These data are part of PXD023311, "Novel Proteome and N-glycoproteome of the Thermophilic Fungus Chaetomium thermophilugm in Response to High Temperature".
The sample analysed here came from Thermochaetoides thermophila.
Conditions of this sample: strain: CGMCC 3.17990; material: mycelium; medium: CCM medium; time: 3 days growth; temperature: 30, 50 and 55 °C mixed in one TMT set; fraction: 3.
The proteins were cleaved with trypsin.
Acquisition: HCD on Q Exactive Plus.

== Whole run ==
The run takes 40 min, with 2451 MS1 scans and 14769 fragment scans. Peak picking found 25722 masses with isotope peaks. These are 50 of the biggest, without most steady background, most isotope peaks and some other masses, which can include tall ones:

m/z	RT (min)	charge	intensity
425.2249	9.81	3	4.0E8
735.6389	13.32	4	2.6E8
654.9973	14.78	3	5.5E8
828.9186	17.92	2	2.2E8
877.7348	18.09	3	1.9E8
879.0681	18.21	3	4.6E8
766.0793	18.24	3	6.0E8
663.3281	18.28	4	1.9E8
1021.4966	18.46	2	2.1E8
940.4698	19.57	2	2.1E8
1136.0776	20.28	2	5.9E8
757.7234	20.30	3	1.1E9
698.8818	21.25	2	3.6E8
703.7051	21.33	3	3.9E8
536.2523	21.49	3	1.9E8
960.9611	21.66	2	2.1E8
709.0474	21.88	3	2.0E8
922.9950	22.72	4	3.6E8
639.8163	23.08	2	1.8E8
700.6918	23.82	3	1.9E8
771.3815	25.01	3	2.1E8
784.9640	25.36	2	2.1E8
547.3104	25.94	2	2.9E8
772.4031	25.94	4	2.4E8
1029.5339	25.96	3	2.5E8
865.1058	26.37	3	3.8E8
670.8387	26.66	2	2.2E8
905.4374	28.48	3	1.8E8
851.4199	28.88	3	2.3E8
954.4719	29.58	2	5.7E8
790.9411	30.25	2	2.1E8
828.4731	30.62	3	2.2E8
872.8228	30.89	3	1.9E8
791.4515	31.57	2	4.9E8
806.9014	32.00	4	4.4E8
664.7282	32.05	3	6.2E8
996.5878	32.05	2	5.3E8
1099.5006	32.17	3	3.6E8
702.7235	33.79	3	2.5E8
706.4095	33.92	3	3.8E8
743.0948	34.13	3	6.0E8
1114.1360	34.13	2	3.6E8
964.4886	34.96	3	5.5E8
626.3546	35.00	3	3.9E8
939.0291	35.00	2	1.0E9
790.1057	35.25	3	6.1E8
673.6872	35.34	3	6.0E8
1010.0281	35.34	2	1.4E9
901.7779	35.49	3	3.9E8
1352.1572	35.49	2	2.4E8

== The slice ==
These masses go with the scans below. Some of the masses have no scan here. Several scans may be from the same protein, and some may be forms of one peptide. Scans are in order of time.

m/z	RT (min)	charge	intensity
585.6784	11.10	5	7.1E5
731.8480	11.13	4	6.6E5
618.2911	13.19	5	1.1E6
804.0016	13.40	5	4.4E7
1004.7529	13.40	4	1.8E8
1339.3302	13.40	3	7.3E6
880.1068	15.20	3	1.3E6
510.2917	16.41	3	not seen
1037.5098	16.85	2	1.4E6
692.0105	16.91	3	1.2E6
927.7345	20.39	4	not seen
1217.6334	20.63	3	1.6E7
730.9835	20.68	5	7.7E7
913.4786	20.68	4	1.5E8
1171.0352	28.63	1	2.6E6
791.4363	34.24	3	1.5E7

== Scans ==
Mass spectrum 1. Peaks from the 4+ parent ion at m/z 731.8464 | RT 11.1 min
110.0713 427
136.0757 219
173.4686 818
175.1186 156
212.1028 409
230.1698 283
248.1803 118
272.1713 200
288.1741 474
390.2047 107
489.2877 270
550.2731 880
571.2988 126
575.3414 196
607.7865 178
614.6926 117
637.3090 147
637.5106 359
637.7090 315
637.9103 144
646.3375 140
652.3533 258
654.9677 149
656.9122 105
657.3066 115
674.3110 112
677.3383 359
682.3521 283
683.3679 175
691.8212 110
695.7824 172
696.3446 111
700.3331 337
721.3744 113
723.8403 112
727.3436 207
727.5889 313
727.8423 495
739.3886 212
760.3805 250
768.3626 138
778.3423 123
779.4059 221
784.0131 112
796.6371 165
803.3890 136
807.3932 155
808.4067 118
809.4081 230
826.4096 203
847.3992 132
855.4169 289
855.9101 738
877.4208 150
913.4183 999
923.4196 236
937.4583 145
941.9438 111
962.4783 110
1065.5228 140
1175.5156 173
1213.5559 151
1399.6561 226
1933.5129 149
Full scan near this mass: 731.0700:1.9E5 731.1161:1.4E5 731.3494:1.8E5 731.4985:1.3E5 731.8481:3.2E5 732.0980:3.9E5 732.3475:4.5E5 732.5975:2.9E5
Top hit: [+229.1629]-NSTNNPQRPDQNDDHGSQDFRPR
Estimated confidence: good, 90%
Protein: Mitochondrial respiratory chain complexes assembly protein rca1-like protein (CTHT_0029080, G0S820, Chaetomium thermophilum)
Ions assigned: 175.1186 y1, 272.1713 y2, 575.3414 y4, 288.1741 y4 2+, 962.4783 y8, 550.2731 y9 2+, 607.7865 y10 2+, 646.3375 b4, 760.3805 b5, 571.2988 b8 2+, 677.3383 b10 2+, 855.9101 b13 2+, 913.4183 b14 2+, 654.9677 b15 3+, 1175.5156 b19 2+, 784.0131 b19 3+, 727.3436 precursor-H2O 4+, 727.5889 precursor-NH3 4+, 212.1028 int NP, 110.0713 imm(H), 230.1698 intact tag, 727.8423 precursor-NH3 4+ M+1

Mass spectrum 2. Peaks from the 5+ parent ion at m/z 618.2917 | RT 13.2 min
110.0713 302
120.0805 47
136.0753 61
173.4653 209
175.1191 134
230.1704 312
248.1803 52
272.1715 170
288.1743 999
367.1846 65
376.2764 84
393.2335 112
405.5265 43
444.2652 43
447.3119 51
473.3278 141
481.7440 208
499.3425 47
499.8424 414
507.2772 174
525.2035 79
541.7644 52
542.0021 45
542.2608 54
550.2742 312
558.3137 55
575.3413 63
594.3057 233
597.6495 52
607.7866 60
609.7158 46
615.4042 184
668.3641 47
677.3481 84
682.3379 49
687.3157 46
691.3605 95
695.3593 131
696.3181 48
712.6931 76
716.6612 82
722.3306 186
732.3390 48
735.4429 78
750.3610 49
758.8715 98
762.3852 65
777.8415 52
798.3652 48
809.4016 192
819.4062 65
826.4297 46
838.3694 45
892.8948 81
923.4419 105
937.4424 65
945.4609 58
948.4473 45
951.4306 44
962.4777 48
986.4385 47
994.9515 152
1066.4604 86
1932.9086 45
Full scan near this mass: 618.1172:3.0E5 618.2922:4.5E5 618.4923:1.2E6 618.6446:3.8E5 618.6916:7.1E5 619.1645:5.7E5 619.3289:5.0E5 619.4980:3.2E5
Compared with scan 1, the neutral mass is about 163.07 Da heavier. The peaks in common include scan 1's y1, y2, y4, y4 2+, y8, y9 2+ and y10 2+. Moved by the same mass, divided by the ion's charge: scan 1's b4 to 809.4016 (b5 here), b5 to 923.4419 (b6 here), b10 2+ to 758.8715 (b11 2+ here), b13 2+ to 937.4424 (b14 2+ here), b14 2+ to 994.9515 (b15 2+ here).
Top hit: [+229.1629]-YNSTNNPQRPDQNDDHGSQDFRPR
Estimated confidence: firm, 99%
Protein: Mitochondrial respiratory chain complexes assembly protein rca1-like protein (CTHT_0029080, G0S820, Chaetomium thermophilum)
Ions assigned: 175.1191 y1, 272.1715 y2, 575.3413 y4, 288.1743 y4 2+, 962.4777 y8, 481.7440 y8 2+, 550.2742 y9 2+, 367.1846 y9 3+, 607.7866 y10 2+, 405.5265 y10 3+, 798.3652 y20 3+, 393.2335 b1, 507.2772 b2, 594.3057 b3, 695.3593 b4, 809.4016 b5, 923.4419 b6, 758.8715 b11 2+, 937.4424 b14 2+, 994.9515 b15 2+, 838.3694 b20 3+, 558.3137 y4-NH3, 945.4609 y8-NH3, 541.7644 y9-NH3 2+, 777.8415 y13-NH3 2+, 677.3481 b4-H2O, 750.3610 b11-NH3 2+, 986.4385 b15-NH3 2+, 110.0713 imm(H), 120.0805 imm(F), 136.0753 imm(Y), 230.1704 intact tag, 542.2608 y9-NH3 2+ M+1

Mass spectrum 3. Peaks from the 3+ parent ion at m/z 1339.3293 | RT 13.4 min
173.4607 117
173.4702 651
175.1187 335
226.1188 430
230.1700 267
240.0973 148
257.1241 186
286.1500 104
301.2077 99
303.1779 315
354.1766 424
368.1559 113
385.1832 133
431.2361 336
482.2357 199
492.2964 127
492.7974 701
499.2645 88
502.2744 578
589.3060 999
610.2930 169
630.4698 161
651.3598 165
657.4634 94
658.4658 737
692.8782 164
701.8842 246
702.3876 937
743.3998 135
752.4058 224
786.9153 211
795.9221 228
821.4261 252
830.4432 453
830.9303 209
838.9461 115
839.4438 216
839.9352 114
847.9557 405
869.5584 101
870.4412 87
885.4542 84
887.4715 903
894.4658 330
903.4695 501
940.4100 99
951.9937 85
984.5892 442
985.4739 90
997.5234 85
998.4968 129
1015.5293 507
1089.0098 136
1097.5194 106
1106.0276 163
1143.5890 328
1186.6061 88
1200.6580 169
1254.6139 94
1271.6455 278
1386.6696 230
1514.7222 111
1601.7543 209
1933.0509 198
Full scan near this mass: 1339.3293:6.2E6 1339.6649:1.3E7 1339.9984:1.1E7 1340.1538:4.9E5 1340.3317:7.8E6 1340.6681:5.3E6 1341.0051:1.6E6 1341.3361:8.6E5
Top hit: [+229.1629]-AK[+229.1629]PNDSETTTSSQPQQQQSQDQQQGQLSAQQR
Estimated confidence: firm, 99%
Protein: Mitochondrial respiratory chain complexes assembly protein rca1-like protein (CTHT_0029080, G0S820, Chaetomium thermophilum)
Ions assigned: 175.1187 y1, 303.1779 y2, 431.2361 y3, 502.2744 y4, 589.3060 y5, 702.3876 y6, 830.4432 y7, 887.4715 y8, 1015.5293 y9, 1143.5890 y10, 1271.6455 y11, 1386.6696 y12, 1514.7222 y13, 1601.7543 y14, 1106.0276 y19 2+, 301.2077 b1, 658.4658 b2, 869.5584 b4, 984.5892 b5, 492.7974 b5 2+, 1200.6580 b7, 651.3598 b8 2+, 701.8842 b9 2+, 752.4058 b10 2+, 795.9221 b11 2+, 839.4438 b12 2+, 903.4695 b13 2+, 951.9937 b14 2+, 286.1500 y2-NH3, 870.4412 y8-NH3, 997.5234 y9-H2O, 998.4968 y9-NH3, 499.2645 y9-H2O 2+, 1254.6139 y11-NH3, 1097.5194 y19-NH3 2+, 692.8782 b9-H2O 2+, 743.3998 b10-H2O 2+, 786.9153 b11-H2O 2+, 830.9303 b12-NH3 2+, 894.4658 b13-H2O 2+, 630.4698 a2, 226.1188 int QP, 257.1241 int QQ, 354.1766 int QPQ, 385.1832 int QQQ, 482.2357 int QPQQ, 610.2930 int PQQQQ, 230.1700 intact tag

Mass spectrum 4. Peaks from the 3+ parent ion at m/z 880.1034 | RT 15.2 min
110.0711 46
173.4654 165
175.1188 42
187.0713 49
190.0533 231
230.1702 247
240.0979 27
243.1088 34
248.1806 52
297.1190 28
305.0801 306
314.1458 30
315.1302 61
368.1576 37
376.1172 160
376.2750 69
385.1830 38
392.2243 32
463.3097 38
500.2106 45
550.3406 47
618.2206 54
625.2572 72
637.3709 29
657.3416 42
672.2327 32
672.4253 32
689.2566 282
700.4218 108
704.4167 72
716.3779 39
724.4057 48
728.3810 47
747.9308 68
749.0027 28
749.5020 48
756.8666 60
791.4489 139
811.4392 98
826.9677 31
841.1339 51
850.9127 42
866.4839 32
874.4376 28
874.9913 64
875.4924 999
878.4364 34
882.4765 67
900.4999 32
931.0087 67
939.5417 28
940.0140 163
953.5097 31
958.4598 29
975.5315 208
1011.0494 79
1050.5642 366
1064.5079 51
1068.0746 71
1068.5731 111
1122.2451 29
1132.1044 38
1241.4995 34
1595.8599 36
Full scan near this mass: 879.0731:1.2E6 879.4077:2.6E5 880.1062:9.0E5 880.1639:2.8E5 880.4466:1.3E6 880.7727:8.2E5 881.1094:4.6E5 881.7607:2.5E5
Top hit: [+42.0106]-M[+15.9949]DAQNAAEPASSK[+229.1629]PAASSSSSK[+229.1629]
Estimated confidence: firm, 99%
Protein: NAD-independent histone deacetylase-like protein (CTHT_0024130, G0S5A6, Chaetomium thermophilum)
Ions assigned: 376.2750 y1, 463.3097 y2, 550.3406 y3, 637.3709 y4, 724.4057 y5, 811.4392 y6, 882.4765 y7, 953.5097 y8, 1050.5642 y9, 704.4167 y10 2+, 747.9308 y11 2+, 791.4489 y12 2+, 826.9677 y13 2+, 875.4924 y14 2+, 940.0140 y15 2+, 975.5315 y16 2+, 1011.0494 y17 2+, 1068.0746 y18 2+, 1132.1044 y19 2+, 190.0533 b1, 305.0801 b2, 376.1172 b3, 618.2206 b5, 689.2566 b6, 866.4839 y14-H2O 2+, 931.0087 y15-H2O 2+, 625.2572 b6-CH4SO, 672.2327 b6-NH3, 874.4376 precursor-NH3 3+, 187.0713 int DA, 243.1088 int QN, 314.1458 int AQN, 315.1302 int DAQ, 385.1830 int AQNA, 700.4218 int PASSK[+229.1629], 230.1702 intact tag, 1068.5731 y18 2+ M+1

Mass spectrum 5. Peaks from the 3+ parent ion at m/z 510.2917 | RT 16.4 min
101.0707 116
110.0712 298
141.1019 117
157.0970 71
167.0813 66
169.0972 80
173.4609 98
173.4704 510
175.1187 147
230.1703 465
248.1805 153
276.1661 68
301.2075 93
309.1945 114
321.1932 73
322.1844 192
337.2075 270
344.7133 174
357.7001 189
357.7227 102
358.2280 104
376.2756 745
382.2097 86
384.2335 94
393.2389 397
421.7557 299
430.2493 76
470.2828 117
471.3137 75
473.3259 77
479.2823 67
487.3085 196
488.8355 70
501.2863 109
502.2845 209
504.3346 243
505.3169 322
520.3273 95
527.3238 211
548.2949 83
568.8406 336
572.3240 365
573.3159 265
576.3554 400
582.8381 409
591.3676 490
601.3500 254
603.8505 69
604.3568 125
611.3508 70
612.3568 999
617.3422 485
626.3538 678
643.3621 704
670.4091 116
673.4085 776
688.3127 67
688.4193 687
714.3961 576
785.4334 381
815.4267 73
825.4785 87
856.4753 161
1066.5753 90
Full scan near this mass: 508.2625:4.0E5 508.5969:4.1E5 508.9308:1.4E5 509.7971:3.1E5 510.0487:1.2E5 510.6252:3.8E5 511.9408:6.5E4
Top hit: [+229.1629]-EAAAAAAAPAEK[+229.1629]
Estimated confidence: good, 90%
Protein: PH domain-containing protein (CTHT_0043960, G0S8Z2, Chaetomium thermophilum)
Ions assigned: 376.2756 y1, 505.3169 y2, 576.3554 y3, 673.4085 y4, 337.2075 y4 2+, 479.2823 y8 2+, 430.2493 b2, 501.2863 b3, 572.3240 b4, 643.3621 b5, 714.3961 b6, 785.4334 b7, 856.4753 b8, 487.3085 y2-H2O, 230.1703 intact tag

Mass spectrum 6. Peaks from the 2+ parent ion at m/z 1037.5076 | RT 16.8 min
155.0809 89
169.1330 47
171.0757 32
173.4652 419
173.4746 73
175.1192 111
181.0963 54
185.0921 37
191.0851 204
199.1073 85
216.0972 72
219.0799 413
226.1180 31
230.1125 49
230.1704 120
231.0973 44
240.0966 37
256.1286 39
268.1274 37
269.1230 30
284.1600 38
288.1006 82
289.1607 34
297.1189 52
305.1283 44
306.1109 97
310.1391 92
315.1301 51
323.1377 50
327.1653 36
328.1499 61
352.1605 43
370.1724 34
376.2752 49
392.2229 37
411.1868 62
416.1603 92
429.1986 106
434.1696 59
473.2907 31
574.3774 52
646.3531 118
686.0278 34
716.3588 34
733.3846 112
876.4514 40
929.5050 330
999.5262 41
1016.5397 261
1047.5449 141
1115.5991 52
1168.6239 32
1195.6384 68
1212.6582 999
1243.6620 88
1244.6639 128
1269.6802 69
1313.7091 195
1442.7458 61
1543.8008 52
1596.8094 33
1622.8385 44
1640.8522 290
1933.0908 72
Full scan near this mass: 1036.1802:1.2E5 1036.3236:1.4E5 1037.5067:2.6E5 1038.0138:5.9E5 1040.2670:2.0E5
Top hit: M[+15.9949]ASQPTETPVSPVSPTATTR
Estimated confidence: firm, 99%
Protein: PH domain-containing protein (CTHT_0043960, G0S8Z2, Chaetomium thermophilum)
Ions assigned: 175.1192 y1, 646.3531 y6, 733.3846 y7, 929.5050 y9, 1016.5397 y10, 1115.5991 y11, 1212.6582 y12, 1313.7091 y13, 1442.7458 y14, 1543.8008 y15, 1640.8522 y16, 219.0799 b2, 306.1109 b3, 434.1696 b4, 716.3588 y7-NH3, 1195.6384 y12-NH3, 1622.8385 y16-H2O, 876.4514 y17-NH3 2+, 155.0809 b2-CH4SO, 288.1006 b3-H2O, 370.1724 b4-CH4SO, 416.1603 b4-H2O, 191.0851 a2, 181.0963 int PT-H2O, 185.0921 int SP, 199.1073 int PT, 216.0972 int SQ, 226.1180 int QP, 231.0973 int TE, 284.1600 int PVS, 310.1391 int PTE-H2O, 327.1653 int QPT, 328.1499 int PTE, 429.1986 int PTET

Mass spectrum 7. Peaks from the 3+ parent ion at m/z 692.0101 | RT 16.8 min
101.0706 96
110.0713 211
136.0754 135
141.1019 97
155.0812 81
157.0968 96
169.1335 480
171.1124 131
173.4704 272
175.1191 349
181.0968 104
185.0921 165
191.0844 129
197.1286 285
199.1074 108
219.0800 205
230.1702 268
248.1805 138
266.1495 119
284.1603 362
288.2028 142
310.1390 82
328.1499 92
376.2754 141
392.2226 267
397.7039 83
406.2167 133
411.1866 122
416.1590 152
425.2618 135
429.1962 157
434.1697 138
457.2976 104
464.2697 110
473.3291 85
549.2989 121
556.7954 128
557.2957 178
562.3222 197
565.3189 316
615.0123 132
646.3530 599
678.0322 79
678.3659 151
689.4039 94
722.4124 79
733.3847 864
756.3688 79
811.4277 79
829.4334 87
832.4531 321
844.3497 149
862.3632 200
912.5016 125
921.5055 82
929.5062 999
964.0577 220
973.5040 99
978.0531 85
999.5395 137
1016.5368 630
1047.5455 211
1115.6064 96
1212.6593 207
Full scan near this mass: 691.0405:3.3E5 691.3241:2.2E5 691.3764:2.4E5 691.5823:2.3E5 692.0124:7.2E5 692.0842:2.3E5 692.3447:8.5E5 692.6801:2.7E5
Same neutral mass as scan 6, at another charge and at about the same time. Shared peaks include that scan's b4, y1, y6, y7, y9, y10, y11 and y12.
Top hit: M[+15.9949]ASQPTETPVSPVSPTATTR
Estimated confidence: firm, 99%
Protein: PH domain-containing protein (CTHT_0043960, G0S8Z2, Chaetomium thermophilum)
Ions assigned: 175.1191 y1, 549.2989 y5, 646.3530 y6, 733.3847 y7, 832.4531 y8, 929.5062 y9, 1016.5368 y10, 1115.6064 y11, 1212.6593 y12, 219.0800 b2, 434.1697 b4, 862.3632 b8, 266.1495 y5-H2O 2+, 155.0812 b2-CH4SO, 416.1590 b4-H2O, 844.3497 b8-H2O, 191.0844 a2, 157.0968 int SP-CO, 169.1335 int PV-CO, 171.1124 int PT-CO, 181.0968 int PT-H2O, 185.0921 int SP, 197.1286 int PV, 199.1074 int PT, 284.1603 int PVS, 310.1390 int PTE-H2O, 328.1499 int PTE, 429.1962 int PTET, 101.0706 imm(Q)

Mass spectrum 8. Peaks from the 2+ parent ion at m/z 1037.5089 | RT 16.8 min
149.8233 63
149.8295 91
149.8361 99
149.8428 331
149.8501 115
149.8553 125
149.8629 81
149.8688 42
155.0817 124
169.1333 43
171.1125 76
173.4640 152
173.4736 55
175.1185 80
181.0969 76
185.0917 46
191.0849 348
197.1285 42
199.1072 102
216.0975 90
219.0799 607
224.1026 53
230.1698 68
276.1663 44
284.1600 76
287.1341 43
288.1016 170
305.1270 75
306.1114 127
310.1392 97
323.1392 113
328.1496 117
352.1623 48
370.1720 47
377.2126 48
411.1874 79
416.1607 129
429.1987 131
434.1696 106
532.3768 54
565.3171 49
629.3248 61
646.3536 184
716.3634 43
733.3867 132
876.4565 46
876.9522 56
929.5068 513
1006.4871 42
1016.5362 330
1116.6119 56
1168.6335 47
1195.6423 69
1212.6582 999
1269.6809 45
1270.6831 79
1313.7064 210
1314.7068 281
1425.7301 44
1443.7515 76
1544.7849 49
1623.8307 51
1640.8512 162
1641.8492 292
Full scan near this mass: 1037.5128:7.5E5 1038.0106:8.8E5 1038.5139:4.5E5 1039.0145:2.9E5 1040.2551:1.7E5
Same precursor as scan 6 and at about the same time. Shared peaks include that scan's y1, y6, y7, y9, y10, y12, y13 and y16.
Top hit: M[+15.9949]ASQPTETPVSPVSPTATTR
Estimated confidence: firm, 99%
Protein: PH domain-containing protein (CTHT_0043960, G0S8Z2, Chaetomium thermophilum)
Ions assigned: 175.1185 y1, 276.1663 y2, 377.2126 y3, 646.3536 y6, 733.3867 y7, 929.5068 y9, 1016.5362 y10, 1212.6582 y12, 1313.7064 y13, 1640.8512 y16, 219.0799 b2, 306.1114 b3, 434.1696 b4, 629.3248 y6-NH3, 716.3634 y7-NH3, 1195.6423 y12-NH3, 1425.7301 y14-NH3, 1623.8307 y16-NH3, 155.0817 b2-CH4SO, 288.1016 b3-H2O, 370.1720 b4-CH4SO, 416.1607 b4-H2O, 191.0849 a2, 169.1333 int PV-CO, 171.1125 int PT-CO, 181.0969 int PT-H2O, 185.0917 int SP, 197.1285 int PV, 199.1072 int PT, 216.0975 int SQ, 284.1600 int PVS, 287.1341 int ASQ, 310.1392 int PTE-H2O, 328.1496 int PTE, 429.1987 int PTET, 1314.7068 y13 M+1, 1641.8492 y16 M+1

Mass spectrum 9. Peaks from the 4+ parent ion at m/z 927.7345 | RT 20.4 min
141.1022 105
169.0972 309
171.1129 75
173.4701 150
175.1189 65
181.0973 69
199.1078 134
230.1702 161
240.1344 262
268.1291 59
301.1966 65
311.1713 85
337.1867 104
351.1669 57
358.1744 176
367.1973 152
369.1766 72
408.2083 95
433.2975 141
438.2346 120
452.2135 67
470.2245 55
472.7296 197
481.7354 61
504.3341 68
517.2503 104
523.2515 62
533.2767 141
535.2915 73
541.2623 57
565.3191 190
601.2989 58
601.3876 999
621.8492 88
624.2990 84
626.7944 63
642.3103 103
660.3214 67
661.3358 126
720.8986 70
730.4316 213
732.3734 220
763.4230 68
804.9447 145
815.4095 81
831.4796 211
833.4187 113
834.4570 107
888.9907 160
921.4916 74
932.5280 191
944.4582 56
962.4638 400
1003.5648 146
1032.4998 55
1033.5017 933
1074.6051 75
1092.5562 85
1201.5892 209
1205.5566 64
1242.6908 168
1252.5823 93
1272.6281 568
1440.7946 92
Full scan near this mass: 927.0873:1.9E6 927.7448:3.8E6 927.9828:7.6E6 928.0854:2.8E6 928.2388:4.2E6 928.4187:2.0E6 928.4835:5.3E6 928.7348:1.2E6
Top hit: no reliable match

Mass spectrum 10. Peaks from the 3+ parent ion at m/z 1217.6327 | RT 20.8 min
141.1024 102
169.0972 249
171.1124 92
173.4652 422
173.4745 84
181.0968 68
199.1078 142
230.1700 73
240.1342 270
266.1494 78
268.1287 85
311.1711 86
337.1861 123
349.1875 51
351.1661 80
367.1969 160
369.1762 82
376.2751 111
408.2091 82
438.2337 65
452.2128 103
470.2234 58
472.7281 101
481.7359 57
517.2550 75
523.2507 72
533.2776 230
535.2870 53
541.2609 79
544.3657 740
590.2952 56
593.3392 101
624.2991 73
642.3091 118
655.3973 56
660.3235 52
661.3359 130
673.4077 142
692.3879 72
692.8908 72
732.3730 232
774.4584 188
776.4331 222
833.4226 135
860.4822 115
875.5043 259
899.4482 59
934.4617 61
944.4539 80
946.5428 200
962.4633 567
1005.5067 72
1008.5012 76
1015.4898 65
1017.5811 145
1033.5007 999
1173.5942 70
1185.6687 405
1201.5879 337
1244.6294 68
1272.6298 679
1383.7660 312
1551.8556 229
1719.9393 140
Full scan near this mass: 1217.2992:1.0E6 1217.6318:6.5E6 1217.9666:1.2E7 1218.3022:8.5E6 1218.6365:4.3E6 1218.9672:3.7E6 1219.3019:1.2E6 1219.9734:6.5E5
Top hit: [+229.1629]-STDGAATEAPAAPTSTTATPAPAPTPAAATTEPAK[+229.1629]
Estimated confidence: firm, 99%
Protein: PH domain-containing protein (CTHT_0043960, G0S8Z2, Chaetomium thermophilum)
Ions assigned: 376.2751 y1, 544.3657 y3, 673.4077 y4, 774.4584 y5, 875.5043 y6, 946.5428 y7, 1017.5811 y8, 1185.6687 y10, 593.3392 y10 2+, 1383.7660 y12, 692.3879 y12 2+, 1551.8556 y14, 776.4331 y14 2+, 1719.9393 y16, 860.4822 y16 2+, 533.2776 b3, 590.2952 b4, 661.3359 b5, 732.3730 b6, 833.4226 b7, 962.4633 b8, 1033.5007 b9, 1201.5879 b11, 1272.6298 b12, 655.3973 y4-H2O, 944.4539 b8-H2O, 1015.4898 b9-H2O, 1005.5067 a9, 1173.5942 a11, 1244.6294 a12, 141.1024 int AP-CO, 169.0972 int AP, 171.1124 int PT-CO, 181.0968 int PT-H2O, 199.1078 int PT, 240.1342 int APA, 266.1494 int PAP, 311.1711 int APAA, 337.1861 int PAAP, 367.1969 int TPAP, 369.1762 int EAPA, 438.2337 int PAAPT, 535.2870 int PAPAPT, 230.1700 intact tag, 692.8908 y12 2+ M+1

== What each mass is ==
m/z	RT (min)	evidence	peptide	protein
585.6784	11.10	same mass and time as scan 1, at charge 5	[+229.1629]-NSTNNPQRPDQNDDHGSQDFRPR	Mitochondrial respiratory chain complexes assembly protein rca1-like protein (G0S820)
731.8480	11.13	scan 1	[+229.1629]-NSTNNPQRPDQNDDHGSQDFRPR	Mitochondrial respiratory chain complexes assembly protein rca1-like protein (G0S820)
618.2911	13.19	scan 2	[+229.1629]-YNSTNNPQRPDQNDDHGSQDFRPR	Mitochondrial respiratory chain complexes assembly protein rca1-like protein (G0S820)
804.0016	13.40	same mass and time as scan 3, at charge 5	[+229.1629]-AK[+229.1629]PNDSETTTSSQPQQQQSQDQQQGQLSAQQR	Mitochondrial respiratory chain complexes assembly protein rca1-like protein (G0S820)
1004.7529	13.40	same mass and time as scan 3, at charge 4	[+229.1629]-AK[+229.1629]PNDSETTTSSQPQQQQSQDQQQGQLSAQQR	Mitochondrial respiratory chain complexes assembly protein rca1-like protein (G0S820)
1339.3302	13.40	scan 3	[+229.1629]-AK[+229.1629]PNDSETTTSSQPQQQQSQDQQQGQLSAQQR	Mitochondrial respiratory chain complexes assembly protein rca1-like protein (G0S820)
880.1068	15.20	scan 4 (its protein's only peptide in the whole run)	[+42.0106]-M[+15.9949]DAQNAAEPASSK[+229.1629]PAASSSSSK[+229.1629]	NAD-independent histone deacetylase-like protein (G0S5A6) (rests on one peptide)
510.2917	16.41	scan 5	[+229.1629]-EAAAAAAAPAEK[+229.1629]	PH domain-containing protein (G0S8Z2)
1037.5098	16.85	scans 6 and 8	M[+15.9949]ASQPTETPVSPVSPTATTR	PH domain-containing protein (G0S8Z2)
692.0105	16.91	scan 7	M[+15.9949]ASQPTETPVSPVSPTATTR	PH domain-containing protein (G0S8Z2)
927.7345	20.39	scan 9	unlabelled	-
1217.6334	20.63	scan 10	[+229.1629]-STDGAATEAPAAPTSTTATPAPAPTPAAATTEPAK[+229.1629]	PH domain-containing protein (G0S8Z2)
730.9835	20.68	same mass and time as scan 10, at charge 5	[+229.1629]-STDGAATEAPAAPTSTTATPAPAPTPAAATTEPAK[+229.1629]	PH domain-containing protein (G0S8Z2)
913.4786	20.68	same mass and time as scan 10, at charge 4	[+229.1629]-STDGAATEAPAAPTSTTATPAPAPTPAAATTEPAK[+229.1629]	PH domain-containing protein (G0S8Z2)
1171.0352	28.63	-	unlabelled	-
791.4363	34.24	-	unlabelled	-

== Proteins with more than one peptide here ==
- Scans 1, 2 and 3: 3 peptides of Mitochondrial respiratory chain complexes assembly protein rca1-like protein (CTHT_0029080, G0S820, Chaetomium thermophilum). These scans cover residues 46-69 and 170-201 of its 953 residues.
- Scans 5, 6, 7, 8 and 10: 3 peptides of PH domain-containing protein (CTHT_0043960, G0S8Z2, Chaetomium thermophilum). These scans cover residues 21-75 and 533-544 of its 550 residues.